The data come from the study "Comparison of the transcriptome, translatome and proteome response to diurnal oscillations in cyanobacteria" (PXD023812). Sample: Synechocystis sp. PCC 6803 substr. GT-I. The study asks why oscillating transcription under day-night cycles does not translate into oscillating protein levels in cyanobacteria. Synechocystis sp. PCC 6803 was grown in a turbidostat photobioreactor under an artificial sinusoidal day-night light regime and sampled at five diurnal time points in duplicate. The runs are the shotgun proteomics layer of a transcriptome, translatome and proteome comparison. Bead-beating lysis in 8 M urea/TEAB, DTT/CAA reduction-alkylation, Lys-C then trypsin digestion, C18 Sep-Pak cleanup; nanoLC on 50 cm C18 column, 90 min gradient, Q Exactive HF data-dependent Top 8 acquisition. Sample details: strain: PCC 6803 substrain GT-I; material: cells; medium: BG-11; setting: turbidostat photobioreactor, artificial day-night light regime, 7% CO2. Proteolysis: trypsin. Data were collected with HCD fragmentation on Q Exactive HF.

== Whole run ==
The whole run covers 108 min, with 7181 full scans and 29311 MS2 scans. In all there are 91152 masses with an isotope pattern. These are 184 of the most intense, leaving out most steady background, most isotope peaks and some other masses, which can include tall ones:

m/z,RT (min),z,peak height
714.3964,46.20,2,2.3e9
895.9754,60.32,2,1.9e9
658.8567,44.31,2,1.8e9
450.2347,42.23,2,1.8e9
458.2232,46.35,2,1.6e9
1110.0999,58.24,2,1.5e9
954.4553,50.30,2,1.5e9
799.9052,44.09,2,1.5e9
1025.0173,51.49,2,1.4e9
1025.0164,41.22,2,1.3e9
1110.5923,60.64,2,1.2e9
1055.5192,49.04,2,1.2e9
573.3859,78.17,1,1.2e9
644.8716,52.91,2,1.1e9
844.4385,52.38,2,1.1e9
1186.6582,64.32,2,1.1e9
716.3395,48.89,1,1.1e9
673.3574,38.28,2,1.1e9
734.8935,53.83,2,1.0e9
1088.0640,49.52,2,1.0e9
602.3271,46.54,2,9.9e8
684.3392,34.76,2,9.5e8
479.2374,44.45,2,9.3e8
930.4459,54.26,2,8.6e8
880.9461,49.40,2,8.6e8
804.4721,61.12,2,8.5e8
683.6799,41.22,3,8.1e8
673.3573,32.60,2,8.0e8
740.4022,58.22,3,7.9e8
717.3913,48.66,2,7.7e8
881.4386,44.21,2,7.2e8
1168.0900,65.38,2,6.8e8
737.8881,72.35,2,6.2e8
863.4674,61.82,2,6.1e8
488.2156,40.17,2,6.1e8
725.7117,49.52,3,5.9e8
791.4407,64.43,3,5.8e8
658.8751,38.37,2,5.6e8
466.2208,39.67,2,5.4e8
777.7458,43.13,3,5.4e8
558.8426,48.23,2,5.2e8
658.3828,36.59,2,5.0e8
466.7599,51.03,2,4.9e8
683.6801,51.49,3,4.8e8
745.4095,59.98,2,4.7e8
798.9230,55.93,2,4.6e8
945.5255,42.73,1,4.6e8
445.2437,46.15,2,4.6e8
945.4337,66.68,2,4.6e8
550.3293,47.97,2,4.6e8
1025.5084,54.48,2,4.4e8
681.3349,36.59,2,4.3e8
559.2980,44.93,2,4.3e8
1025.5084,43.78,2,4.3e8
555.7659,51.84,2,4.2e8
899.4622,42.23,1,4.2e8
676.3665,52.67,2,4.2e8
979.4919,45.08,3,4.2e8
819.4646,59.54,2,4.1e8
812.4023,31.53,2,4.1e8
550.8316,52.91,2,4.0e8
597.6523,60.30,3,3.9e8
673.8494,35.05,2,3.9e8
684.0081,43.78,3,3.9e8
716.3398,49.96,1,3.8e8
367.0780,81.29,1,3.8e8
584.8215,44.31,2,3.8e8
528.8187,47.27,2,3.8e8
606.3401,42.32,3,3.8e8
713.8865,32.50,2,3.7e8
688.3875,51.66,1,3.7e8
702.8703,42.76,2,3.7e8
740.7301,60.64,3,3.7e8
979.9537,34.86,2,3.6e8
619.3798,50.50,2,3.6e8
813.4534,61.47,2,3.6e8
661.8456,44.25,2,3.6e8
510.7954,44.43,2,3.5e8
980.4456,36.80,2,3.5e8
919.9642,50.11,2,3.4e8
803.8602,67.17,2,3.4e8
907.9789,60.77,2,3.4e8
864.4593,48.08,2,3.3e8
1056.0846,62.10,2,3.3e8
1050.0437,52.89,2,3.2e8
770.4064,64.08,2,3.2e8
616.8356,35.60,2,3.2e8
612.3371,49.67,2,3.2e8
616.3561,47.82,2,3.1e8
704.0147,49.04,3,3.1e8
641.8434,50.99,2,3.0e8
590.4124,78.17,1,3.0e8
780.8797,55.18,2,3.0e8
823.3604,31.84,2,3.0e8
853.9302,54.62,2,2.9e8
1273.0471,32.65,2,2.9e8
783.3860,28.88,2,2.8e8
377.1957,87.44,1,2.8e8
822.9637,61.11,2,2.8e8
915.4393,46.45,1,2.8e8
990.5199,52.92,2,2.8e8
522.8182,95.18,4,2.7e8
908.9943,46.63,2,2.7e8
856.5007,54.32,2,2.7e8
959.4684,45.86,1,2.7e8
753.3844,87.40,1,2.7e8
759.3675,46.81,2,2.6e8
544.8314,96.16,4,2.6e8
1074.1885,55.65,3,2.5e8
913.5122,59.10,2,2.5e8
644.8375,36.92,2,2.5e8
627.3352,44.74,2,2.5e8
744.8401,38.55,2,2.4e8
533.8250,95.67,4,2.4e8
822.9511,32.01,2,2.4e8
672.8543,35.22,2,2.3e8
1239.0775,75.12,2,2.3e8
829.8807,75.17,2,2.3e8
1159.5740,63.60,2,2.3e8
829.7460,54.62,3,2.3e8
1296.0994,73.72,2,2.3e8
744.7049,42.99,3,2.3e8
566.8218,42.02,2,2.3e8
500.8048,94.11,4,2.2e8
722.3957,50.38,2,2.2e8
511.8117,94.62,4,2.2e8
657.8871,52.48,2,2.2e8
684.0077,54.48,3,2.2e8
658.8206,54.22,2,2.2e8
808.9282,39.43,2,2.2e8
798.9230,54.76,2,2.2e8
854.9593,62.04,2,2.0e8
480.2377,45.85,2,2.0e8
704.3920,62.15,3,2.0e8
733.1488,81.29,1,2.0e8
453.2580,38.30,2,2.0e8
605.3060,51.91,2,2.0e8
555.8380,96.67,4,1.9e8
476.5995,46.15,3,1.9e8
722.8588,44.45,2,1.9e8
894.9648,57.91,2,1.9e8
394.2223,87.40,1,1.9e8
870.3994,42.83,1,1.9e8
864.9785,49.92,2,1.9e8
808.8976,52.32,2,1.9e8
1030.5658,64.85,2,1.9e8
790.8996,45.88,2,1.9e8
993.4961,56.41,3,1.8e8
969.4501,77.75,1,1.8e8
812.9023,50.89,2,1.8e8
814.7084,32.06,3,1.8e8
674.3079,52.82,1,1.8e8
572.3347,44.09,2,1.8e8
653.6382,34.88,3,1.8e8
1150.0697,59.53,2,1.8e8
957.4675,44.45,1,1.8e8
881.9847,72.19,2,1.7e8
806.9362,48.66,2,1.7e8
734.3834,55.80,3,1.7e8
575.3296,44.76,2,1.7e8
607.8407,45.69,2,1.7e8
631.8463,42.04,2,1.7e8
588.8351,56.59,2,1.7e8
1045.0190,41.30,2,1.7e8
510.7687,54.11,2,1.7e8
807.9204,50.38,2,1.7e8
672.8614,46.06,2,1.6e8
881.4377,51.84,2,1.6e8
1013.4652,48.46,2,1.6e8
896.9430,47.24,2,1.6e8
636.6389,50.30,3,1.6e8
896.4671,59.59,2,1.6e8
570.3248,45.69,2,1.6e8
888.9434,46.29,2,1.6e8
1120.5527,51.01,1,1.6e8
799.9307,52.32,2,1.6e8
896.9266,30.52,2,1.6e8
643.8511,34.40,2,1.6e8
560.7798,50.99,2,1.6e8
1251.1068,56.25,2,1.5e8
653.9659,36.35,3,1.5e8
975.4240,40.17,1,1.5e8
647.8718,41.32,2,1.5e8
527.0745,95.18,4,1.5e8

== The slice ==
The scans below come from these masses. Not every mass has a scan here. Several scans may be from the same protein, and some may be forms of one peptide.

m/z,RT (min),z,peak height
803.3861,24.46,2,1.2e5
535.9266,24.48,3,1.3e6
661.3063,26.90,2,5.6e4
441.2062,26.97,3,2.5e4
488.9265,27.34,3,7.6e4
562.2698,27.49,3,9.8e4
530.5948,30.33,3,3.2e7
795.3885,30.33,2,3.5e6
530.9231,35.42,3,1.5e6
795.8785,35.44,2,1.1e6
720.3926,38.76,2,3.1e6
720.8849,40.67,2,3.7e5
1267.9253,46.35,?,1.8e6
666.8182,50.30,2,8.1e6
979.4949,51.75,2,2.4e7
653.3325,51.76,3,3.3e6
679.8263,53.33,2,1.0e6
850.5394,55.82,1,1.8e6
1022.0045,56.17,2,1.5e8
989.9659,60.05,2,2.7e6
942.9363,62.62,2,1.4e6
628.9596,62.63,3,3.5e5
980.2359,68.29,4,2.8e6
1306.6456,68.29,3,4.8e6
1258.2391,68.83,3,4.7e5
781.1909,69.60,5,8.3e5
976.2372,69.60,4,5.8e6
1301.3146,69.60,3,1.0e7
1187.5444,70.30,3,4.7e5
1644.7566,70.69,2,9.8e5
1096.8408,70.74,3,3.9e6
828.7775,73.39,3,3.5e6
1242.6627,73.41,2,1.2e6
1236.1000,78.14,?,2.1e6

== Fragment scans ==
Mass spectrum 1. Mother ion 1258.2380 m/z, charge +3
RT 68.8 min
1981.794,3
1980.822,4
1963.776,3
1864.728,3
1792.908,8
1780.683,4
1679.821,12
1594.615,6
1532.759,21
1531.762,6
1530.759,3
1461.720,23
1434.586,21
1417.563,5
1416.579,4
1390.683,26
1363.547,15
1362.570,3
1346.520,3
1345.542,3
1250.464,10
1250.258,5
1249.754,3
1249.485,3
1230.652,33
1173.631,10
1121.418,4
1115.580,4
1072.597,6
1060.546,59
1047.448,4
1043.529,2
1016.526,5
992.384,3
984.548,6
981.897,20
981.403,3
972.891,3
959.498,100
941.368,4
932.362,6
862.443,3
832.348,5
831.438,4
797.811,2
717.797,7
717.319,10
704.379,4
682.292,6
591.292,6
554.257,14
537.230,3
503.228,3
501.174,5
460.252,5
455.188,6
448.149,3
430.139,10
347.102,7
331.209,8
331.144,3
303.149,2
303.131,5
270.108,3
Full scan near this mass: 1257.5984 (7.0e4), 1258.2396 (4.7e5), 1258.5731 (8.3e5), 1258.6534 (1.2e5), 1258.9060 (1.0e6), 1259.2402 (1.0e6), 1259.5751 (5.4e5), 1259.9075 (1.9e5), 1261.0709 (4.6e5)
Fragment annotation:
331.209 y3
460.252 y4
591.292 y5
704.379 y6
862.443 y8
959.498 y9
1060.546 y10
1173.631 y11
1230.652 y12
1390.683 y13
1461.720 y14
1532.759 y15
1679.821 y16
1792.908 y17
455.188 b4
554.257 b5
717.319 b6
832.348 b7
992.384 b8
1121.418 b9
1250.464 b10
1363.547 b11
1434.586 b12
1594.615 b13
1780.683 b15
1043.529 y10-NH3
537.230 b5-NH3
1345.542 b11-H2O
1346.520 b11-NH3
1416.579 b12-H2O
1417.563 b12-NH3
1963.776 b17-NH3
331.144 int. C[+57.0215]GI
347.102 int. C[+57.0215]GE
448.149 int. C[+57.0215]GET
Plausible peptides:
- NPDQVYN[+0.9840]C[+57.0215]EELAC[+57.0215]GETVLFAAC[+57.0215]GITPGTLMEGVR	0.99
Protein: D-fructose 1,6-bisphosphatase class 2/sedoheptulose 1,7-bisphosphatase (slr2094, P73922)

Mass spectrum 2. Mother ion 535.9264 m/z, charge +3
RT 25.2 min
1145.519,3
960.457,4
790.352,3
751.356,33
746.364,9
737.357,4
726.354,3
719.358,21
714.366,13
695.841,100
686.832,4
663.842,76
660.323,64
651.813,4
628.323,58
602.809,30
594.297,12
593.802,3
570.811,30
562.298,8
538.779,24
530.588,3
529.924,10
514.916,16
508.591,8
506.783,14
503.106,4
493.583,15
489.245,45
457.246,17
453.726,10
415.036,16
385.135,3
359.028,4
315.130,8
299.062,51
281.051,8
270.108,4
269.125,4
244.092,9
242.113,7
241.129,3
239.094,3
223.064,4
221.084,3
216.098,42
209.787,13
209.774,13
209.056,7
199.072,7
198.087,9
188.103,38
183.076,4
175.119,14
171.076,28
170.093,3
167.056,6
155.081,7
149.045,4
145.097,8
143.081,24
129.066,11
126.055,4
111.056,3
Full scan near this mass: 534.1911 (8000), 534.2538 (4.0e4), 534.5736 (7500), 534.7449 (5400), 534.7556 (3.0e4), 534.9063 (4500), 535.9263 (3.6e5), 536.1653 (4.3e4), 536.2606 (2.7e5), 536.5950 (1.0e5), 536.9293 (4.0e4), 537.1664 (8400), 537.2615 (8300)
Fragment annotation:
175.119 y1
453.726 y7^2
489.245 y8^2
538.779 y9^2
602.809 y10^2
660.323 y11^2
695.841 y12^2
746.364 y13^2
216.098 b2
651.813 b12^2
790.352 y6-NH3
960.457 y8-NH3
457.246 y8-CH4SO^2
506.783 y9-CH4SO^2
570.811 y10-CH4SO^2
593.802 y10-H2O^2
594.297 y10-NH3^2
628.323 y11-CH4SO^2
663.842 y12-CH4SO^2
686.832 y12-H2O^2
714.366 y13-CH4SO^2
737.357 y13-H2O^2
198.087 b2-H2O
199.072 b2-NH3
269.125 b3-H2O
270.108 b3-NH3
385.135 b4-NH3
188.103 a2
529.924 p-H2O^3
244.092 int. DQ
315.130 int. ADQ
Plausible peptides:
- NTADQVAVEAM[+15.9949]RER	0.99
Protein: D-fructose 1,6-bisphosphatase class 2/sedoheptulose 1,7-bisphosphatase (slr2094, P73922)

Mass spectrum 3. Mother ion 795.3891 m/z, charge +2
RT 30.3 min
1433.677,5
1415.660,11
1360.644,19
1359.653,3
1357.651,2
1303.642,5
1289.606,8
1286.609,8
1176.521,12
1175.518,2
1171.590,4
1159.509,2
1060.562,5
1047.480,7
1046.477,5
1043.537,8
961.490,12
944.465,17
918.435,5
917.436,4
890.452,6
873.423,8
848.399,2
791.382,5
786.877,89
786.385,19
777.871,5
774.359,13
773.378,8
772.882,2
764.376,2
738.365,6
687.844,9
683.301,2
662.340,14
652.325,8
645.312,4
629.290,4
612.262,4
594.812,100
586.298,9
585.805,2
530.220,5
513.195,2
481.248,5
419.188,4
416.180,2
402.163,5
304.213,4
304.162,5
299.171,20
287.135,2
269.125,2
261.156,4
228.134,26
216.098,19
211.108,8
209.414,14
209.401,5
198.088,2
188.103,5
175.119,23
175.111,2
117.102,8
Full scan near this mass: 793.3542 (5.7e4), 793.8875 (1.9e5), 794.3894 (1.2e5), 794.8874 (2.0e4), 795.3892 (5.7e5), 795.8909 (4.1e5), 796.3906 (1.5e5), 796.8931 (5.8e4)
Relative to scan 2, the neutral mass is about 15.99 Da lighter. Recurring here: scan 2's b2 and y1. Shifted by that mass, divided by the ion's charge: scan 2's y8^2 to 481.248, y10^2 to 594.812, y11^2 to 652.325, y12^2 to 687.844, y13^2 to 738.365.
Fragment annotation:
175.119 y1
304.162 y2
662.340 y5
791.382 y6
890.452 y7
961.490 y8
481.248 y8^2
1060.562 y9
594.812 y10^2
1303.642 y11
652.325 y11^2
687.844 y12^2
738.365 y13^2
216.098 b2
287.135 b3
402.163 b4
530.220 b5
629.290 b6
1286.609 b12
1415.660 b13
645.312 y5-NH3
773.378 y6-H2O
774.359 y6-NH3
873.423 y7-NH3
944.465 y8-NH3
1043.537 y9-NH3
1171.590 y10-NH3
585.805 y10-H2O^2
586.298 y10-NH3^2
1357.651 y12-NH3
198.088 b2-H2O
269.125 b3-H2O
513.195 b5-NH3
612.262 b6-NH3
683.301 b7-NH3
188.103 a2
786.385 p-H2O^2
786.877 p-NH3^2
416.180 int. TADQ
Plausible peptides:
- NTADQVAVEAMRER	0.99
Protein: D-fructose 1,6-bisphosphatase class 2/sedoheptulose 1,7-bisphosphatase (slr2094, P73922)
Likely also present: VQALEEANNDLENK, 2+, precursor 793.89. Ions: b2 228.134, y2 261.156, b3 299.171, y8 917.436, y9 1046.477, y10 1175.518

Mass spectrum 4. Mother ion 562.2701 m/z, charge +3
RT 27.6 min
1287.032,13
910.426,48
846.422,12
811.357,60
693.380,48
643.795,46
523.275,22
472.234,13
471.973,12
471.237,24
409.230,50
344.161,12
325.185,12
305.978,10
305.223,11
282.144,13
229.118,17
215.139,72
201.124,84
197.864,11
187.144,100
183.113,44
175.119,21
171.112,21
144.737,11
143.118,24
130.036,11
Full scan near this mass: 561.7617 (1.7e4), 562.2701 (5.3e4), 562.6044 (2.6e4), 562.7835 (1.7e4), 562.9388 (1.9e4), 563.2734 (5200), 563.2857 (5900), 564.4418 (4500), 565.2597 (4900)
Fragment annotation:
175.119 y1
409.230 y3
523.275 y4
693.380 y6
471.237 y8^2
643.795 y11^2
229.118 b2
282.144 b3-H2O
201.124 a2
325.185 int. LNP
Plausible peptides:
- EVAVDTETM[+15.9949]GLNPHR	0.99
Protein: Ribonuclease D (rnd, Q55641)

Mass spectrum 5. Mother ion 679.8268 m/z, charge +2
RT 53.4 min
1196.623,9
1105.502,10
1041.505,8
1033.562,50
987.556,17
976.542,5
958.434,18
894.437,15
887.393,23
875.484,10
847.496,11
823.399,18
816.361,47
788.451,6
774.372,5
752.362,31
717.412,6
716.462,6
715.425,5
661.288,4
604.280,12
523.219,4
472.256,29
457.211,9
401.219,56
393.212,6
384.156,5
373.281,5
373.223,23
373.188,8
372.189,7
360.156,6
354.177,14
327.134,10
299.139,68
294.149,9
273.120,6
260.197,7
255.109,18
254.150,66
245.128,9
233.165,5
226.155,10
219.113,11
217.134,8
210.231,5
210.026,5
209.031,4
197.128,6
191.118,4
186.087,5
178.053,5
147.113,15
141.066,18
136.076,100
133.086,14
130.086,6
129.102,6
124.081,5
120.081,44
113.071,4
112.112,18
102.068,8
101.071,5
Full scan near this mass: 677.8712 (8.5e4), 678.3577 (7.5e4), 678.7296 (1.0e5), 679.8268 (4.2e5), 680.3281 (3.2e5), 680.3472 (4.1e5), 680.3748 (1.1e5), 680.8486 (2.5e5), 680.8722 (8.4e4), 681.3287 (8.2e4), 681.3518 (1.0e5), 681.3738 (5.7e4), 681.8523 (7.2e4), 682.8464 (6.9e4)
Fragment annotation:
147.113 y1
294.149 y2
457.211 y3
604.280 y4
816.361 y6
887.393 y7
958.434 y8
1105.502 y9
141.066 b2
254.150 b3
401.219 b4
472.256 b5
129.102 y1-H2O
130.086 y1-NH3
393.212 y3-CH4SO
752.362 y6-CH4SO
823.399 y7-CH4SO
894.437 y8-CH4SO
1041.505 y9-CH4SO
113.071 a2
226.155 a3
373.223 a4
191.118 int. FA-CO
219.113 int. FA
360.156 int. PDF
523.219 int. PDFY
120.081 imm. F
136.076 imm. Y
Plausible peptides:
- [+26.0157]-GGLFAAPDFYM[+15.9949]K	0.90
Protein: D-fructose 1,6-bisphosphatase class 2/sedoheptulose 1,7-bisphosphatase (slr2094, P73922)

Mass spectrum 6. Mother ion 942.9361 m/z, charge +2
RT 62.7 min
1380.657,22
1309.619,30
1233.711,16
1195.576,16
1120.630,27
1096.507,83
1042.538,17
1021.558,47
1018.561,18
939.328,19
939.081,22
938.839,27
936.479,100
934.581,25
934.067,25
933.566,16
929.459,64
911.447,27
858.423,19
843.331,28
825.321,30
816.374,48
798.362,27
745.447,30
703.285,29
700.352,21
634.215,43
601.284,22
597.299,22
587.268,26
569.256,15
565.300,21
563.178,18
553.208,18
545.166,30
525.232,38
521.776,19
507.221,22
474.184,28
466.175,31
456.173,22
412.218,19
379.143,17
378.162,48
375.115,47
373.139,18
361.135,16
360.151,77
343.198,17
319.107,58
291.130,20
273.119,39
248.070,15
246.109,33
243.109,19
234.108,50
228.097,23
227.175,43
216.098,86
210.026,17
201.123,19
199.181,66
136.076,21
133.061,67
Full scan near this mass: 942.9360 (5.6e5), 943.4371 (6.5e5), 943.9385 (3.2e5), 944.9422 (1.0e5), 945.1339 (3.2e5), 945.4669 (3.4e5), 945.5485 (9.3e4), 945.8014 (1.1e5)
Fragment annotation:
133.061 y1
234.108 y2
291.130 y3
378.162 y4
525.232 y5
843.331 y8
227.175 b2
601.284 b6
700.352 b7
858.423 b9
929.459 b10
1042.538 b11
216.098 y2-H2O
273.119 y3-H2O
360.151 y4-H2O
361.135 y4-NH3
507.221 y5-H2O
825.321 y8-H2O
911.447 b10-H2O
199.181 a2
228.097 int. SGT-H2O
246.109 int. SGT
319.107 int. SC[+57.0215]A
343.198 int. SAAI
375.115 int. SDGD
379.143 int. C[+57.0215]AF
466.175 int. SC[+57.0215]AF
Plausible peptides:
- LISDGDVSAAISC[+57.0215]AFSGTN	0.99
Protein: D-fructose 1,6-bisphosphatase class 2/sedoheptulose 1,7-bisphosphatase (slr2094, P73922)

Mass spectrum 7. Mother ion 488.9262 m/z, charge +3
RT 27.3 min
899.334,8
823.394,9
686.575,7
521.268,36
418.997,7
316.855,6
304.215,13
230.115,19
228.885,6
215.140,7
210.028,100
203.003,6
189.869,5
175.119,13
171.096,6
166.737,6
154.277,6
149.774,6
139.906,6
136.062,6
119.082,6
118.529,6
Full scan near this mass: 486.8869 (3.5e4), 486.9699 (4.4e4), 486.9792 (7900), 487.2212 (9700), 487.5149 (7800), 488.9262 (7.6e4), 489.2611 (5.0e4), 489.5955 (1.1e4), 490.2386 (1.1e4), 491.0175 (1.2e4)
Fragment annotation:
175.119 y1
521.268 y5
823.394 y8
230.115 b2
Plausible peptides:
- TQSLVISSQSSTAR	0.90
Protein: D-fructose 1,6-bisphosphatase class 2/sedoheptulose 1,7-bisphosphatase (slr2094, P73922)

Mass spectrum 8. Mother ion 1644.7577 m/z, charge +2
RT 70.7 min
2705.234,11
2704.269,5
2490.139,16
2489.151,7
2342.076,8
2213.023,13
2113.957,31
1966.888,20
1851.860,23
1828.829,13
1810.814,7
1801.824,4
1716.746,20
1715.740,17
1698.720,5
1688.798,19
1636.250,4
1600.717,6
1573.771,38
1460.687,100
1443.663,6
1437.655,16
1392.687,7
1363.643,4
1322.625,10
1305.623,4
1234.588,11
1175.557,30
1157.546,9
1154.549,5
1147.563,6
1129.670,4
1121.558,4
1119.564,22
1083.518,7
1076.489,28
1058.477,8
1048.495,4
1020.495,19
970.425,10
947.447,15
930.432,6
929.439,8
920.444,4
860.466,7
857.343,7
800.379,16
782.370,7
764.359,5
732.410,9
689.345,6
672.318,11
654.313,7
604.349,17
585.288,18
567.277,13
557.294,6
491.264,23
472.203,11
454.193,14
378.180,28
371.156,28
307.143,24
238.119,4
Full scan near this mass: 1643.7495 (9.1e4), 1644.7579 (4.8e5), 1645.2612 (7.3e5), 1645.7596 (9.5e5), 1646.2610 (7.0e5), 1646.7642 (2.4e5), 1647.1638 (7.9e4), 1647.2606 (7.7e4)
Fragment annotation:
307.143 y2
378.180 y3
491.264 y4
604.349 y5
732.410 y6
860.466 y7
1020.495 y8
1119.564 y9
1234.588 y10
1363.643 y11
1460.687 y12
1573.771 y13
1688.798 y14
1851.860 y15
1966.888 y16
2113.957 y17
2213.023 y18
2342.076 y19
2489.151 y20
371.156 b4
472.203 b5
585.288 b6
672.318 b7
800.379 b8
947.447 b9
1076.489 b10
1175.557 b11
1322.625 b12
1437.655 b13
1600.717 b14
1715.740 b15
1828.829 b16
1443.663 y12-NH3
238.119 b3-H2O
454.193 b5-H2O
567.277 b6-H2O
654.313 b7-H2O
782.370 b8-H2O
929.439 b9-H2O
1058.477 b10-H2O
1157.546 b11-H2O
1698.720 b15-NH3
1810.814 b16-H2O
557.294 a6
1048.495 a10
1147.563 a11
1636.250 p-NH3^2
1716.746 b15+i
2490.139 y20+i
Plausible peptides:
- PSADTLSQFEVFDYDLPEDVC[+57.0215]QQLLAC[+57.0215]K	0.99
Protein: Ribonuclease D (rnd, Q55641)

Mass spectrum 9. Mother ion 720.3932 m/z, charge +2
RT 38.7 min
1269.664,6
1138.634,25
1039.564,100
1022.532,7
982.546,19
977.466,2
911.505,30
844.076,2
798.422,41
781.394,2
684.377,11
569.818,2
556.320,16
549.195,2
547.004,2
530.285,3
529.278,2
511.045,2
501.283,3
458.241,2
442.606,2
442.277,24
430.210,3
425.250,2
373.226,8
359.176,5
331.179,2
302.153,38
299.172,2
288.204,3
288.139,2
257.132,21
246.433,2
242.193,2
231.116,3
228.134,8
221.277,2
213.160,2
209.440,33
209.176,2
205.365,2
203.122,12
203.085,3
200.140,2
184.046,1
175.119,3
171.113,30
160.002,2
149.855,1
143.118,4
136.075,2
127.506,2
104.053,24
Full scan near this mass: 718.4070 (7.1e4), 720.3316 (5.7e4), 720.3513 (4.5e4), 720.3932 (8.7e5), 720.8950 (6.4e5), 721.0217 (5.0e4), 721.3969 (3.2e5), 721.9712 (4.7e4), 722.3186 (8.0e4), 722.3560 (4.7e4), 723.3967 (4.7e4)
Fragment annotation:
175.119 y1
288.204 y2
442.277 y4
556.320 y5
684.377 y6
798.422 y7
911.505 y8
982.546 y9
1039.564 y10
1138.634 y11
569.818 y11^2
1269.664 y12
171.113 b2
302.153 b3
458.241 b5
529.278 b6
425.250 y4-NH3
781.394 y7-NH3
1022.532 y10-NH3
143.118 a2
501.283 a6
200.140 int. LN-CO
203.085 int. AM
203.122 int. MV-CO
228.134 int. LN
231.116 int. MV
288.139 int. MVG
299.172 int. ALN
359.176 int. AMVG
104.053 imm. M
Plausible peptides:
- VAMVGALNQNPGLR	0.99
Protein: Glutathione S-transferase (gst1, P74665)

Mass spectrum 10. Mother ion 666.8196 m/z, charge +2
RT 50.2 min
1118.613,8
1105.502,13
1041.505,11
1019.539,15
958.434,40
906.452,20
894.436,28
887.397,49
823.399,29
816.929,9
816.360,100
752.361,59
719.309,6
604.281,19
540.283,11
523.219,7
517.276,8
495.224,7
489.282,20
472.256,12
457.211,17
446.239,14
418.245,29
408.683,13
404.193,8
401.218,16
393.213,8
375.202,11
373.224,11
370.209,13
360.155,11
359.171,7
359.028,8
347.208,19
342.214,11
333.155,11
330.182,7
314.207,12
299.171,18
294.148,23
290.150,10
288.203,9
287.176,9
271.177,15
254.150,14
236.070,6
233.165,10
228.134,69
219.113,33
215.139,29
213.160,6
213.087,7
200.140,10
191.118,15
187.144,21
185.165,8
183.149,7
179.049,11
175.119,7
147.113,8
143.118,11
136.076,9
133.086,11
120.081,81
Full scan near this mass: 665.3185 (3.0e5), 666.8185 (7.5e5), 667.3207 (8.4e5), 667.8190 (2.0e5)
Against scan 5, this peptide measures about 26.01 Da lighter. The peaks in common include scan 5's y1, y2, y3, y4, y6, y7, y8 and y9. Shifted by that mass: scan 5's b3 to 228.134, b4 to 375.202, b5 to 446.239.
Fragment annotation:
147.113 y1
294.148 y2
457.211 y3
604.281 y4
719.309 y5
816.360 y6
408.683 y6^2
887.397 y7
958.434 y8
1105.502 y9
228.134 b3
375.202 b4
446.239 b5
517.276 b6
393.213 y3-CH4SO
540.283 y4-CH4SO
752.361 y6-CH4SO
823.399 y7-CH4SO
894.436 y8-CH4SO
1041.505 y9-CH4SO
200.140 a3
347.208 a4
418.245 a5
489.282 a6
191.118 int. FA-CO
213.087 int. PD
219.113 int. FA
290.150 int. FAA
360.155 int. PDF
523.219 int. PDFY
120.081 imm. F
136.076 imm. Y
Plausible peptides:
- GGLFAAPDFYM[+15.9949]K	0.99
Protein: D-fructose 1,6-bisphosphatase class 2/sedoheptulose 1,7-bisphosphatase (slr2094, P73922)

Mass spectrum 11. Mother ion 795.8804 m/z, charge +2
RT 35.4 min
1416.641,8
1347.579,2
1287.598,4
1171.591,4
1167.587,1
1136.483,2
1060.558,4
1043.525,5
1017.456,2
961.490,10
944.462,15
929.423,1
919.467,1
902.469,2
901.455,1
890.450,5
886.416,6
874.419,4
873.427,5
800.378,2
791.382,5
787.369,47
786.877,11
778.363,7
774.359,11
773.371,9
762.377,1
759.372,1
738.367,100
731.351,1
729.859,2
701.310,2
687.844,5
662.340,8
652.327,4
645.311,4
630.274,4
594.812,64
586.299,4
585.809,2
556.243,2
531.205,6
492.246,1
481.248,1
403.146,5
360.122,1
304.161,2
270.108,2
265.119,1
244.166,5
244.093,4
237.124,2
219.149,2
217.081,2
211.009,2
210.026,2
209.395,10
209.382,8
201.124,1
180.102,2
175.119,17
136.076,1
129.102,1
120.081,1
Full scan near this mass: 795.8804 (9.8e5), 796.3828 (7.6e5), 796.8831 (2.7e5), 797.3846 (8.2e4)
Against scan 3, this peptide measures about 0.98 Da heavier. Recurring here: that scan's y7, y8, y8^2, y9, y10^2, y11^2, y12^2 and y13^2. Moved by the same mass: scan 3's b2 to 217.081, b4 to 403.146, b5 to 531.205, b6 to 630.274, b12 to 1287.598.
Fragment annotation:
175.119 y1
304.161 y2
662.340 y5
791.382 y6
890.450 y7
961.490 y8
481.248 y8^2
1060.558 y9
594.812 y10^2
652.327 y11^2
687.844 y12^2
738.367 y13^2
217.081 b2
403.146 b4
531.205 b5
630.274 b6
701.310 b7
800.378 b8
929.423 b9
1287.598 b12
1416.641 b13
645.311 y5-NH3
773.371 y6-H2O
774.359 y6-NH3
873.427 y7-NH3
944.462 y8-NH3
1043.525 y9-NH3
1171.591 y10-NH3
585.809 y10-H2O^2
586.299 y10-NH3^2
729.859 y13-NH3^2
270.108 b3-H2O
786.877 p-H2O^2
787.369 p-NH3^2
244.093 int. DQ
Plausible peptides:
- N[+0.9840]TADQVAVEAMRER	0.99
Protein: D-fructose 1,6-bisphosphatase class 2/sedoheptulose 1,7-bisphosphatase (slr2094, P73922)

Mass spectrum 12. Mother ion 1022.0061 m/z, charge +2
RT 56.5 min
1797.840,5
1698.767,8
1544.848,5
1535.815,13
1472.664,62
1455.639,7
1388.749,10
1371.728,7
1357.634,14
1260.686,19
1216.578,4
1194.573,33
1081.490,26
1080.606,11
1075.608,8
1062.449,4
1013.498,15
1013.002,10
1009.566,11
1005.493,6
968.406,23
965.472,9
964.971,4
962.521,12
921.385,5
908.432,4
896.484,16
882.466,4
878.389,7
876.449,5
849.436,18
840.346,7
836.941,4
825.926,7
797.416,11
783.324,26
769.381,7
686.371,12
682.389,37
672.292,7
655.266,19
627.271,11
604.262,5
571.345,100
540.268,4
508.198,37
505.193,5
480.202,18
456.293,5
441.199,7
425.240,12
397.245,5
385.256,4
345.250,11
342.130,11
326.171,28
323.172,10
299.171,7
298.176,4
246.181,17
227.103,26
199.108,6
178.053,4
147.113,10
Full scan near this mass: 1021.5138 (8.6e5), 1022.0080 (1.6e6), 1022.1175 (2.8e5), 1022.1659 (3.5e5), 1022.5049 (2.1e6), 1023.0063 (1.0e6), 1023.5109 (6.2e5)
Fragment annotation:
147.113 y1
246.181 y2
345.250 y3
571.345 y5
686.371 y6
849.436 y7
962.521 y8
1075.608 y9
1260.686 y11
1388.749 y12
1535.815 y13
836.941 y14^2
508.198 b5
655.266 b6
783.324 b7
840.346 b8
968.406 b9
1081.490 b10
1194.573 b11
1357.634 b12
1472.664 b13
1698.767 b15
1797.840 b16
1371.728 y12-NH3
1455.639 b13-NH3
480.202 a5
627.271 a6
1013.002 p-H2O^2
1013.498 p-NH3^2
199.108 int. PE-CO
227.103 int. PE
299.171 int. GQL
326.171 int. PEV
342.130 int. DPE
425.240 int. PEVV
441.199 int. DPEV
505.193 int. YDPE
Plausible peptides:
- C[+39.9949]LGGHFQGQLIYDPEVVK	0.70
- something unlisted	0.30
Protein: D-fructose 1,6-bisphosphatase class 2/sedoheptulose 1,7-bisphosphatase (slr2094, P73922), if the peptide is right

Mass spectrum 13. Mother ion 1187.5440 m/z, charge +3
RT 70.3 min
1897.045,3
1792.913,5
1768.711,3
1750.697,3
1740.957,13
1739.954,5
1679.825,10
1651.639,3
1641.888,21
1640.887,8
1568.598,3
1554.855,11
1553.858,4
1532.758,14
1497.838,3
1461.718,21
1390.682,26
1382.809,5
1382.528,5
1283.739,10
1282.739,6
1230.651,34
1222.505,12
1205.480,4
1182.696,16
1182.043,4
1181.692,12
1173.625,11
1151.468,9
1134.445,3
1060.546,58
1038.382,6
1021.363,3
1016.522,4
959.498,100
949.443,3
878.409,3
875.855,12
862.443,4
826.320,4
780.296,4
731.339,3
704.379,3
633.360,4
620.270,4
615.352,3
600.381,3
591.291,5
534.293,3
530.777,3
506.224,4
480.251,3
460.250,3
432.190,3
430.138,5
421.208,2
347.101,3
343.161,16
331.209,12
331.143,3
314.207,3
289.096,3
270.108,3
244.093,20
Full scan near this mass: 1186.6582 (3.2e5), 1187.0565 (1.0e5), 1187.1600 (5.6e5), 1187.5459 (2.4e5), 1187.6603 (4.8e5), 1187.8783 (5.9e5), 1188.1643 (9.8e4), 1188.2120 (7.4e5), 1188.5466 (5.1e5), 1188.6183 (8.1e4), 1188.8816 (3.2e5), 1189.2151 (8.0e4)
Compared with scan 1, the neutral mass is about 212.08 Da lighter. Recurring here: that scan's y10, y11, y12, y13, y14, y15, y16 and y17. Moved by the same mass: scan 1's b7 to 620.270 (b5 here), b8 to 780.296 (b6 here), b10 to 1038.382 (b8 here), b11 to 1151.468 (b9 here), b12 to 1222.505 (b10 here).
Fragment annotation:
331.209 y3
460.250 y4
591.291 y5
704.379 y6
862.443 y8
959.498 y9
480.251 y9^2
1060.546 y10
530.777 y10^2
1173.625 y11
1230.651 y12
1390.682 y13
1461.718 y14
1532.758 y15
1679.825 y16
1792.913 y17
244.093 b2
343.161 b3
506.224 b4
620.270 b5
780.296 b6
1038.382 b8
1151.468 b9
1222.505 b10
1382.528 b11
1568.598 b13
1768.711 b15
1021.363 b8-NH3
1134.445 b9-NH3
1205.480 b10-NH3
1651.639 b14-H2O
1750.697 b15-H2O
289.096 int. AC[+57.0215]G
314.207 int. TVL
331.143 int. C[+57.0215]GI
347.101 int. C[+57.0215]GE
432.190 int. C[+57.0215]GIT
Plausible peptides:
- DQVYNC[+57.0215]EELAC[+57.0215]GETVLFAAC[+57.0215]GITPGTLMEGVR	0.99
Protein: D-fructose 1,6-bisphosphatase class 2/sedoheptulose 1,7-bisphosphatase (slr2094, P73922)

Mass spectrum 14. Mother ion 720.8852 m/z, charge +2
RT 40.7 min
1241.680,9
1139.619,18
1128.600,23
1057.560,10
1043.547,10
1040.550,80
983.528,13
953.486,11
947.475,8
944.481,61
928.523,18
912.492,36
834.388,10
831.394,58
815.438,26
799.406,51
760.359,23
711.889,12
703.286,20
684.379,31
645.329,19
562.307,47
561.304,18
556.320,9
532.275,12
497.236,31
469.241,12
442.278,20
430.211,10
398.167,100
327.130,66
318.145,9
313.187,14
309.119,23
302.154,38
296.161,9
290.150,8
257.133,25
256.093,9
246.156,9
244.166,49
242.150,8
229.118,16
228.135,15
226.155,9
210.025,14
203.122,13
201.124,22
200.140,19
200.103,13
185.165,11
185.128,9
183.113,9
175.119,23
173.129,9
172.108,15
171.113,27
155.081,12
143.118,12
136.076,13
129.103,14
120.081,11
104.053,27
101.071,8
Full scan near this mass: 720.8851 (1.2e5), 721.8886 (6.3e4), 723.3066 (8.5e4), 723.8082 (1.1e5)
Compared with scan 9, this peptide measures about 0.98 Da heavier. The peaks in common include scan 9's b2, b3, y1, y4, y5 and y6. Shifted by that mass: scan 9's y7 to 799.406, y8 to 912.492, y9 to 983.528, y10 to 1040.550, y11 to 1139.619.
Fragment annotation:
175.119 y1
442.278 y4
556.320 y5
684.379 y6
799.406 y7
912.492 y8
983.528 y9
1040.550 y10
1139.619 y11
171.113 b2
302.154 b3
143.118 a2
228.135 int. VGA
242.150 int. GAL
101.071 imm. Q
104.053 imm. M
Plausible peptides:
- VAMVGALN[+0.9840]QNPGLR	0.98
Protein: Glutathione S-transferase (gst1, P74665)

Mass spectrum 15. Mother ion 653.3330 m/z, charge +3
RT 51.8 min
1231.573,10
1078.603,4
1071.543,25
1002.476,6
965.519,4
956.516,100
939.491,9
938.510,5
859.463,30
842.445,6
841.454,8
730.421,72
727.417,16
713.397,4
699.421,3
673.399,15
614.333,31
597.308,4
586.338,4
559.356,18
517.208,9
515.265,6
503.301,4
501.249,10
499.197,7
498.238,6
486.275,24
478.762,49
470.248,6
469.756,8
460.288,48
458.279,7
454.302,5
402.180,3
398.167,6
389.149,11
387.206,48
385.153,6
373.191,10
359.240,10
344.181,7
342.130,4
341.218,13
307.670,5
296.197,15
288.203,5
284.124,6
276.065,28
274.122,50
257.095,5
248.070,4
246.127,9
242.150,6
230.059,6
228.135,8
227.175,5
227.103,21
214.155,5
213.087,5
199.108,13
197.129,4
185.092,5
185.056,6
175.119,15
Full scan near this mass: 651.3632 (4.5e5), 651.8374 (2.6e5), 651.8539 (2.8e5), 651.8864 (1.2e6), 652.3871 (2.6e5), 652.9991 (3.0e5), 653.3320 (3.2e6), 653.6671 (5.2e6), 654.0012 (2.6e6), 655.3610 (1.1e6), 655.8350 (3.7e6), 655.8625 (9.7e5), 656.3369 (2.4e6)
Fragment annotation:
175.119 y1
288.203 y2
359.240 y3
460.288 y4
559.356 y5
673.399 y6
730.421 y7
859.463 y8
956.516 y9
478.762 y9^2
1071.543 y10
1231.573 y11
274.122 b2
387.206 b3
486.275 b4
614.333 b5
727.417 b6
1002.476 b8
713.397 y7-NH3
841.454 y8-H2O
938.510 y9-H2O
939.491 y9-NH3
469.756 y9-H2O^2
470.248 y9-NH3^2
597.308 b5-NH3
246.127 a2
458.279 a4
586.338 a5
699.421 a6
185.092 int. DP-CO
199.108 int. PE-CO
213.087 int. DP
214.155 int. QI-CO
227.103 int. PE
228.135 int. VQ
242.150 int. QI
248.070 int. C[+57.0215]D-CO
276.065 int. C[+57.0215]D
284.124 int. PEG
341.218 int. LVQ
342.130 int. DPE
373.191 int. C[+57.0215]LV
389.149 int. IC[+57.0215]D
398.167 int. PEGN
402.180 int. QIC[+57.0215]
454.302 int. LVQI
501.249 int. C[+57.0215]LVQ
517.208 int. QIC[+57.0215]D
Plausible peptides:
- LC[+57.0215]LVQIC[+57.0215]DPEGNVTALR	0.99
Protein: Ribonuclease D (rnd, Q55641)

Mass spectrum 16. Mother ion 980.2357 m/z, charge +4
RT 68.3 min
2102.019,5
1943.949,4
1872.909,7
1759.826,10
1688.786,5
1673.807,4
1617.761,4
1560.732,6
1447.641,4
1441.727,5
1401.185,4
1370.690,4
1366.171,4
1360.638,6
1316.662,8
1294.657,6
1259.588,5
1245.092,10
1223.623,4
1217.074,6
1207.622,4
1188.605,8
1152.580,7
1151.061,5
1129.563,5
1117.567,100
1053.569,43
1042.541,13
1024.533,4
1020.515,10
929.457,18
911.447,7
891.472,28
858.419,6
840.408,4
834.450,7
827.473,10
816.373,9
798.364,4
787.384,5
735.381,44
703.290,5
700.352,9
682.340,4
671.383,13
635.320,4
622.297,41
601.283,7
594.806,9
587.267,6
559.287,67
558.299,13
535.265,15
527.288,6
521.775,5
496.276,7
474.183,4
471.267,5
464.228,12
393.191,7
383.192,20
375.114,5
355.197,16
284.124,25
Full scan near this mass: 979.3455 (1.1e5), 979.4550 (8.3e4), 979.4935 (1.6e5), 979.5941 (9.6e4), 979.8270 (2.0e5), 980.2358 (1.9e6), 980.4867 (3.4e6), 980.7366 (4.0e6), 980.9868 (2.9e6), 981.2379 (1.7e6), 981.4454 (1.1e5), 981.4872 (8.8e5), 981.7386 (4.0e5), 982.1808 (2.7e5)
Compared with scan 6, the neutral mass is about 2033.06 Da heavier. Recurring here: that scan's b6, b7, b9, b10 and b11.
Fragment annotation:
393.191 y3
464.228 y4
535.265 y5
622.297 y6
735.381 y7
834.450 y8
891.472 y9
1020.515 y10
1117.567 y11
559.287 y11^2
1188.605 y12
594.806 y12^2
1316.662 y14
601.283 b6
700.352 b7
787.384 b8
858.419 b9
929.457 b10
1042.541 b11
1129.563 b12
1360.638 b14
1151.061 b23^2
1245.092 b25^2
1401.185 b29^2
471.267 y5-CH4SO
558.299 y6-CH4SO
671.383 y7-CH4SO
827.473 y9-CH4SO
1053.569 y11-CH4SO
527.288 y11-CH4SO^2
682.340 b7-H2O
840.408 b9-H2O
911.447 b10-H2O
1024.533 b11-H2O
284.124 int. PEG
375.114 int. SDGD
383.192 int. PEGV
496.276 int. PEGVI
Plausible peptides:
- LISDGDVSAAISC[+57.0215]AFSGTNIHALMGIGAAPEGVISAAAM[+15.9949]R	0.99
Protein: D-fructose 1,6-bisphosphatase class 2/sedoheptulose 1,7-bisphosphatase (slr2094, P73922)

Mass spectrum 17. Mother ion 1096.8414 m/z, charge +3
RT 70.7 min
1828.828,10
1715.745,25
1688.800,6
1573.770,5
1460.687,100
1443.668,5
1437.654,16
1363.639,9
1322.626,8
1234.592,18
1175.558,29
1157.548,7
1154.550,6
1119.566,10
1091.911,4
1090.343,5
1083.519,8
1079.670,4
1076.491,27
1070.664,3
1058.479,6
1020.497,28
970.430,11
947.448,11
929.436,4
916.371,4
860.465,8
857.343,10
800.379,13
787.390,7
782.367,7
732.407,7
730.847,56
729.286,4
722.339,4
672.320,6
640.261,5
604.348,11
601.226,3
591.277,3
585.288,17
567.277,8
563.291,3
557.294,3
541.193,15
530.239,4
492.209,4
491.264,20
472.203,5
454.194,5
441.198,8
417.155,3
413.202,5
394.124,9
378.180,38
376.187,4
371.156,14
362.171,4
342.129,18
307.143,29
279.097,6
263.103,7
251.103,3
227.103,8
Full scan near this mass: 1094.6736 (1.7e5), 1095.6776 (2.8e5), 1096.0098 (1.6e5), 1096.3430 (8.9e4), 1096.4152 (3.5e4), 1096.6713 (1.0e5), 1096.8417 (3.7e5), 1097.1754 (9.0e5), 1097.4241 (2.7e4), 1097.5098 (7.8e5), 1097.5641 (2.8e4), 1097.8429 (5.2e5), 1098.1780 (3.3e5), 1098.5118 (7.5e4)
Same neutral mass as scan 8, in a different charge state and at about the same time. The peaks in common include that scan's y7, y8, y9, y10, y11, y12, y13 and y14.
Fragment annotation:
307.143 y2
378.180 y3
491.264 y4
604.348 y5
732.407 y6
860.465 y7
1020.497 y8
1119.566 y9
1234.592 y10
1363.639 y11
1460.687 y12
730.847 y12^2
1573.770 y13
787.390 y13^2
1688.800 y14
371.156 b4
472.203 b5
585.288 b6
672.320 b7
800.379 b8
947.448 b9
1076.491 b10
1175.558 b11
1322.626 b12
1437.654 b13
1715.745 b15
1828.828 b16
1443.668 y12-NH3
722.339 y12-NH3^2
454.194 b5-H2O
567.277 b6-H2O
782.367 b8-H2O
929.436 b9-H2O
1058.479 b10-H2O
1157.548 b11-H2O
557.294 a6
227.103 int. PE
251.103 int. DY-CO
263.103 int. FD
279.097 int. DY
342.129 int. PED
362.171 int. VFD
376.187 int. FEV
394.124 int. DYD
417.155 int. C[+57.0215]QQ
441.198 int. PEDV
492.209 int. SQFE
530.239 int. C[+57.0215]QQL
541.193 int. FDYD
601.226 int. PEDVC[+57.0215]
729.286 int. PEDVC[+57.0215]Q
Plausible peptides:
- PSADTLSQFEVFDYDLPEDVC[+57.0215]QQLLAC[+57.0215]K	0.99
Protein: Ribonuclease D (rnd, Q55641)

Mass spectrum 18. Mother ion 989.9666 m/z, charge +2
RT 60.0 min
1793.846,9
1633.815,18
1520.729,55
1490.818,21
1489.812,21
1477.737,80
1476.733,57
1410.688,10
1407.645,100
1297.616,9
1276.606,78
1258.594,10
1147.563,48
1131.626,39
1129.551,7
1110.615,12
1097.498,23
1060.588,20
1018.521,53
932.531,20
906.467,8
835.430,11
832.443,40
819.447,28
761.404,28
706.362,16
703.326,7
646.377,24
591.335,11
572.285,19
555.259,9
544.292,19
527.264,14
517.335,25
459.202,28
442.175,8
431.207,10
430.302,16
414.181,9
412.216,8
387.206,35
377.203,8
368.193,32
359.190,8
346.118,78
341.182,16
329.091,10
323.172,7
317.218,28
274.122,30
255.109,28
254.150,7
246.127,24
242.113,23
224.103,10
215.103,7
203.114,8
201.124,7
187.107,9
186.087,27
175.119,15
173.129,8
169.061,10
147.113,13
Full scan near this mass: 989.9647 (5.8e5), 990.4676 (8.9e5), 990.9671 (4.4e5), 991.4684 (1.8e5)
Fragment annotation:
147.113 y1
317.218 y3
430.302 y4
517.335 y5
646.377 y6
761.404 y7
832.443 y8
1018.521 y9
1147.563 y10
1276.606 y11
1407.645 y12
1520.729 y13
1633.815 y14
1793.846 y15
186.087 b2
346.118 b3
459.202 b4
572.285 b5
703.326 b6
1129.551 y10-H2O
1258.594 y11-H2O
169.061 b2-NH3
329.091 b3-NH3
442.175 b4-NH3
555.259 b5-NH3
431.207 a4
544.292 a5
173.129 int. SI-CO
201.124 int. SI
246.127 int. C[+57.0215]L-CO
274.122 int. C[+57.0215]L
387.206 int. C[+57.0215]LL
Plausible peptides:
- GQC[+57.0215]LLMEEWADESIGLK	0.99
Protein: Glutathione S-transferase (gst1, P74665)

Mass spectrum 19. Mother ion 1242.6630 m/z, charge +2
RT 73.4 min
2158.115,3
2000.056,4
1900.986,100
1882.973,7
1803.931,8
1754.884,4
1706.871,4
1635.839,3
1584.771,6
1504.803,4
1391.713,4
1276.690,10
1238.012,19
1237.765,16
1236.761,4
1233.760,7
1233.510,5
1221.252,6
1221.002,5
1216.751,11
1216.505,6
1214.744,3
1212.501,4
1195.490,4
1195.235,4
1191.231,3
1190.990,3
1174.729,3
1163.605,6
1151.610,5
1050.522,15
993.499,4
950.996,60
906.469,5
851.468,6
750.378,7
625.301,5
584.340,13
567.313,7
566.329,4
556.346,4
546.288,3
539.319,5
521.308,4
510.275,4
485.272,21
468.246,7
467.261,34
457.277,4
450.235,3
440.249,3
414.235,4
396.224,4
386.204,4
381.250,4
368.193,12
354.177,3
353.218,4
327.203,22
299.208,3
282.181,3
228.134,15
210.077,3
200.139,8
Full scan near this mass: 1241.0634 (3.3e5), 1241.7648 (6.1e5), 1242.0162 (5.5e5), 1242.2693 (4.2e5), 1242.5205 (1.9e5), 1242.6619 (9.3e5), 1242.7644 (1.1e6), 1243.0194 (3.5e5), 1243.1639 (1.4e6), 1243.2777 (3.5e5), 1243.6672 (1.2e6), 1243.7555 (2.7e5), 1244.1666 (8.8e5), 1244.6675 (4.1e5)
Fragment annotation:
546.288 y6
750.378 y8
906.469 y10
993.499 y11
1050.522 y12
1163.605 y13
1276.690 y14
1391.713 y15
1504.803 y16
1635.839 y17
1706.871 y18
1803.931 y19
1900.986 y20
950.996 y20^2
2000.056 y21
2158.115 y23
228.134 b2
327.203 b3
414.235 b4
485.272 b5
584.340 b6
1882.973 y20-H2O
396.224 b4-H2O
467.261 b5-H2O
468.246 b5-NH3
566.329 b6-H2O
567.313 b6-NH3
200.139 a2
299.208 a3
457.277 a5
556.346 a6
510.275 int. PPAML
625.301 int. PPAMLD
Plausible peptides:
- NLVSAVPPAMLDLLGSGVGFGGDAVK	0.99
Protein: Glutathione S-transferase (gst1, P74665)

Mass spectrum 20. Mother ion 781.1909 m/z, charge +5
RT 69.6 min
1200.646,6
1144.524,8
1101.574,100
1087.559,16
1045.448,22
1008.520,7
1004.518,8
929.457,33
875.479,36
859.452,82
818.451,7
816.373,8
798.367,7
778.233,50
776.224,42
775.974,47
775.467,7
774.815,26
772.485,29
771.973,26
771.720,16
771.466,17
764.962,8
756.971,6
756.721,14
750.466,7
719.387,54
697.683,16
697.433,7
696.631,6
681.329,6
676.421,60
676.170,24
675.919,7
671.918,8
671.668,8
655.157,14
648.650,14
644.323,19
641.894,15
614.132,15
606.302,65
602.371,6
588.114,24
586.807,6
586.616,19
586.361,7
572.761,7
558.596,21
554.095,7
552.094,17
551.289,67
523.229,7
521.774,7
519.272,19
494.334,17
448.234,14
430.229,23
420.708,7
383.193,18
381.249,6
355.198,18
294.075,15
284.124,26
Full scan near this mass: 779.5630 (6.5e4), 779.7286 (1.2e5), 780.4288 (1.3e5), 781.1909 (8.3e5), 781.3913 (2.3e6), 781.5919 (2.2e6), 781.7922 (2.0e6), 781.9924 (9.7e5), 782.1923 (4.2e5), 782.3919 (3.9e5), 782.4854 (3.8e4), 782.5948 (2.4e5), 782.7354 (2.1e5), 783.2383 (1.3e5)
Relative to scan 16, the neutral mass is about 16.00 Da lighter. Shared peaks include scan 16's b10. Shifted by that mass: that scan's y4 to 448.234, y5 to 519.272, y6 to 606.302, y7 to 719.387, y8 to 818.451.
Fragment annotation:
448.234 y4
519.272 y5
606.302 y6
719.387 y7
818.451 y8
875.479 y9
1004.518 y10
1101.574 y11
551.289 y11^2
586.807 y12^2
929.457 b10
284.124 int. PEG
383.193 int. PEGV
Plausible peptides:
- LISDGDVSAAISC[+57.0215]AFSGTNIHALMGIGAAPEGVISAAAMR	0.90
Protein: D-fructose 1,6-bisphosphatase class 2/sedoheptulose 1,7-bisphosphatase (slr2094, P73922)

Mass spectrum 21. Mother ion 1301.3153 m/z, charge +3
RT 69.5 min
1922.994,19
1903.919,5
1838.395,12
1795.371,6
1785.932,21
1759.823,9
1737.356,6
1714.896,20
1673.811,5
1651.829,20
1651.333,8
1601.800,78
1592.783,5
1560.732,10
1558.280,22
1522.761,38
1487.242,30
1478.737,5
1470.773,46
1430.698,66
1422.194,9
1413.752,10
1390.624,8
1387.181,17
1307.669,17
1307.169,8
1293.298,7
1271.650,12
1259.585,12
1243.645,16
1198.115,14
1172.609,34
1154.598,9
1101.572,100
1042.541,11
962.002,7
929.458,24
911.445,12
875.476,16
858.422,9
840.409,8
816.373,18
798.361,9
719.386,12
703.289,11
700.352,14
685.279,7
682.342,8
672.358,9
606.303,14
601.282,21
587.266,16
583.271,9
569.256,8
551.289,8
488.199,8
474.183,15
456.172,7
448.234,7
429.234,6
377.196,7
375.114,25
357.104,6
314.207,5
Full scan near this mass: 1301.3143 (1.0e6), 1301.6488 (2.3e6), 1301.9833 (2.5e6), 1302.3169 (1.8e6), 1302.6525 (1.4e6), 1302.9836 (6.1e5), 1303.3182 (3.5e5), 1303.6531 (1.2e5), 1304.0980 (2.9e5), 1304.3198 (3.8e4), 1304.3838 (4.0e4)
The same neutral mass as scan 20, at another charge and at about the same time. The peaks in common include scan 20's b10, y4, y6, y7, y9, y11 and y11^2.
Fragment annotation:
377.196 y3
448.234 y4
606.303 y6
719.386 y7
875.476 y9
1101.572 y11
551.289 y11^2
1172.609 y12
1243.645 y13
1413.752 y15
1470.773 y16
1601.800 y17
1714.896 y18
1785.932 y19
1922.994 y20
962.002 y20^2
1154.598 y24^2
1198.115 y25^2
1271.650 y26^2
1307.169 y27^2
1387.181 y28^2
1430.698 y29^2
1487.242 y30^2
1522.761 y31^2
1558.280 y32^2
1651.333 y34^2
1737.356 y36^2
1838.395 y38^2
314.207 b3
429.234 b4
601.282 b6
700.352 b7
858.422 b9
929.458 b10
1042.541 b11
1422.194 y29-NH3^2
1478.737 y30-NH3^2
1592.783 y33-H2O^2
583.271 b6-H2O
682.342 b7-H2O
840.409 b9-H2O
911.445 b10-H2O
672.358 a7
375.114 int. SDGD
1307.669 y27^2+i
1651.829 y34^2+i
Plausible peptides:
- LISDGDVSAAISC[+57.0215]AFSGTNIHALMGIGAAPEGVISAAAMR	0.99
Protein: D-fructose 1,6-bisphosphatase class 2/sedoheptulose 1,7-bisphosphatase (slr2094, P73922)

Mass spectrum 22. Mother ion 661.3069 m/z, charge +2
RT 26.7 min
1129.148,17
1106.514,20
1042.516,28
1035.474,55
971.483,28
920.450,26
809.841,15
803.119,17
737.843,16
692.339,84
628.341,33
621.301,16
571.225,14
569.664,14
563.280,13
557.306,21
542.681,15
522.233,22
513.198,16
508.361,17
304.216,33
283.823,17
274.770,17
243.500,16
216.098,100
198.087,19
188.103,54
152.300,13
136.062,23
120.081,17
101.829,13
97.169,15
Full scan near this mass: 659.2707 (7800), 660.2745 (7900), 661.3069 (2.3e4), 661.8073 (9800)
Relative to scan 11, this peptide measures about 269.15 Da lighter. Shifted by that mass: scan 11's y6 to 522.233 (y4 here), y7 to 621.301 (y5 here), y8 to 692.339 (y6 here).
Fragment annotation:
522.233 y4
621.301 y5
692.339 y6
920.450 y8
1035.474 y9
1106.514 y10
216.098 b2
557.306 y5-CH4SO
628.341 y6-CH4SO
971.483 y9-CH4SO
1042.516 y10-CH4SO
198.087 b2-H2O
513.198 b5-H2O
188.103 a2
Plausible peptides:
- NTADQ[+0.9840]VAVEAM[+15.9949]R	0.95
Protein: D-fructose 1,6-bisphosphatase class 2/sedoheptulose 1,7-bisphosphatase (slr2094, P73922)

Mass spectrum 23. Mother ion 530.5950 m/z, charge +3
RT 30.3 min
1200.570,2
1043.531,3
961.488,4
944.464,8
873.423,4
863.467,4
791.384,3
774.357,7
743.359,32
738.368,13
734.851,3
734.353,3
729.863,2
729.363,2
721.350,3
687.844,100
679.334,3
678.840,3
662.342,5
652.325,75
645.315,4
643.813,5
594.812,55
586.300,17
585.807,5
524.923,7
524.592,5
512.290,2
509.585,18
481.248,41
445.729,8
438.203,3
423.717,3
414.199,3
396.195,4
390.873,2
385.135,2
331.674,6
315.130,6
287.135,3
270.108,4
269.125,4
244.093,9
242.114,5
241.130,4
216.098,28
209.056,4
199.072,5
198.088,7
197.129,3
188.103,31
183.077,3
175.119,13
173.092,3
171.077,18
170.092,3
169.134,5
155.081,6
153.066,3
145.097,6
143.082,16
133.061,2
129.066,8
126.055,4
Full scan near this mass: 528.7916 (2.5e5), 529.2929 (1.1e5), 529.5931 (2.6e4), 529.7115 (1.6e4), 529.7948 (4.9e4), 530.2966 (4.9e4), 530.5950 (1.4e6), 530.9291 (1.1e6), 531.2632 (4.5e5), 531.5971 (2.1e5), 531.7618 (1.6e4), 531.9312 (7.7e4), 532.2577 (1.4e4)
The same neutral mass as scan 3, at another charge and at about the same time. Shared peaks include that scan's y5, y6, y8, y8^2, y10^2, y11^2, y12^2 and y13^2.
Fragment annotation:
175.119 y1
662.342 y5
331.674 y5^2
791.384 y6
396.195 y6^2
445.729 y7^2
961.488 y8
481.248 y8^2
594.812 y10^2
652.325 y11^2
687.844 y12^2
738.368 y13^2
216.098 b2
287.135 b3
643.813 b12^2
645.315 y5-NH3
774.357 y6-NH3
873.423 y7-NH3
944.464 y8-NH3
1043.531 y9-NH3
585.807 y10-H2O^2
586.300 y10-NH3^2
678.840 y12-H2O^2
679.334 y12-NH3^2
729.363 y13-H2O^2
198.088 b2-H2O
199.072 b2-NH3
269.125 b3-H2O
270.108 b3-NH3
385.135 b4-NH3
188.103 a2
524.592 p-H2O^3
524.923 p-NH3^3
145.097 int. TA-CO
155.081 int. TA-H2O
173.092 int. TA
244.093 int. DQ
315.130 int. ADQ
414.199 int. ADQV
729.863 y13-H2O^2+i
Plausible peptides:
- NTADQVAVEAMRER	0.99
Protein: D-fructose 1,6-bisphosphatase class 2/sedoheptulose 1,7-bisphosphatase (slr2094, P73922)

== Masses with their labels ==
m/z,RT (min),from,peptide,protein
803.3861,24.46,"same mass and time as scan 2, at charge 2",NTADQVAVEAM[+15.9949]RER,slr2094
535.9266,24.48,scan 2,NTADQVAVEAM[+15.9949]RER,slr2094
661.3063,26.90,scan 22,NTADQ[+0.9840]VAVEAM[+15.9949]R,slr2094
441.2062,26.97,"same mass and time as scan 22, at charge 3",NTADQ[+0.9840]VAVEAM[+15.9949]R,slr2094
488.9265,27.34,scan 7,TQSLVISSQSSTAR,slr2094
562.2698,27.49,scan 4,EVAVDTETM[+15.9949]GLNPHR,rnd
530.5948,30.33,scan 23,NTADQVAVEAMRER,slr2094
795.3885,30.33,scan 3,NTADQVAVEAMRER,slr2094
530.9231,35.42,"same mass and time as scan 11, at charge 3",N[+0.9840]TADQVAVEAMRER,slr2094
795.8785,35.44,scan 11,N[+0.9840]TADQVAVEAMRER,slr2094
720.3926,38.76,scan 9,VAMVGALNQNPGLR,gst1
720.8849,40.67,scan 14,VAMVGALN[+0.9840]QNPGLR,gst1
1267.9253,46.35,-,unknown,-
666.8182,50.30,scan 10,GGLFAAPDFYM[+15.9949]K,slr2094
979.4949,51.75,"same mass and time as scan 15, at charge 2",LC[+57.0215]LVQIC[+57.0215]DPEGNVTALR,rnd
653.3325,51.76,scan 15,LC[+57.0215]LVQIC[+57.0215]DPEGNVTALR,rnd
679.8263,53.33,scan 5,[+26.0157]-GGLFAAPDFYM[+15.9949]K,slr2094
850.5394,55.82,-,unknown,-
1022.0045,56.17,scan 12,C[+39.9949]LGGHFQGQLIYDPEVVK (uncertain),"slr2094, if the peptide is right"
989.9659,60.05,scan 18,GQC[+57.0215]LLMEEWADESIGLK,gst1
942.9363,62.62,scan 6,LISDGDVSAAISC[+57.0215]AFSGTN,slr2094
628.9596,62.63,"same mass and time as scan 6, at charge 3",LISDGDVSAAISC[+57.0215]AFSGTN,slr2094
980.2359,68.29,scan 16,LISDGDVSAAISC[+57.0215]AFSGTNIHALMGIGAAPEGVISAAAM[+15.9949]R,slr2094
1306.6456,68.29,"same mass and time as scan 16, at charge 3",LISDGDVSAAISC[+57.0215]AFSGTNIHALMGIGAAPEGVISAAAM[+15.9949]R,slr2094
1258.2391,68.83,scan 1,NPDQVYN[+0.9840]C[+57.0215]EELAC[+57.0215]GETVLFAAC[+57.0215]GITPGTLMEGVR,slr2094
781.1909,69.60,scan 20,LISDGDVSAAISC[+57.0215]AFSGTNIHALMGIGAAPEGVISAAAMR,slr2094
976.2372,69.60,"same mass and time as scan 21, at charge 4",LISDGDVSAAISC[+57.0215]AFSGTNIHALMGIGAAPEGVISAAAMR,slr2094
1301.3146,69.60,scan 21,LISDGDVSAAISC[+57.0215]AFSGTNIHALMGIGAAPEGVISAAAMR,slr2094
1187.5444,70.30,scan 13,DQVYNC[+57.0215]EELAC[+57.0215]GETVLFAAC[+57.0215]GITPGTLMEGVR,slr2094
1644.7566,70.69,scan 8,PSADTLSQFEVFDYDLPEDVC[+57.0215]QQLLAC[+57.0215]K,rnd
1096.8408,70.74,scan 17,PSADTLSQFEVFDYDLPEDVC[+57.0215]QQLLAC[+57.0215]K,rnd
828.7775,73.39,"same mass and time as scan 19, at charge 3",NLVSAVPPAMLDLLGSGVGFGGDAVK,gst1
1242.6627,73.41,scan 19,NLVSAVPPAMLDLLGSGVGFGGDAVK,gst1
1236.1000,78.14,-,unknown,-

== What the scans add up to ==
- Scans 1, 2, 3, 5, 6, 7, 10, 11, 13, 16, 20, 21, 22 and 23: 8 peptides of D-fructose 1,6-bisphosphatase class 2/sedoheptulose 1,7-bisphosphatase (slr2094, P73922). These scans cover residues 30-43, 122-133, 195-234, 274-307 and 315-328 of its 345 residues. Scan 12 may belong here too.
- Scans 4, 8, 15 and 17: 3 peptides of Ribonuclease D (rnd, Q55641). These scans cover residues 2-44 and 47-63 of its 217 residues.
- Scans 9, 14, 18 and 19: 3 peptides of Glutathione S-transferase (gst1, P74665). These scans cover residues 88-104, 107-120 and 134-159 of its 271 residues.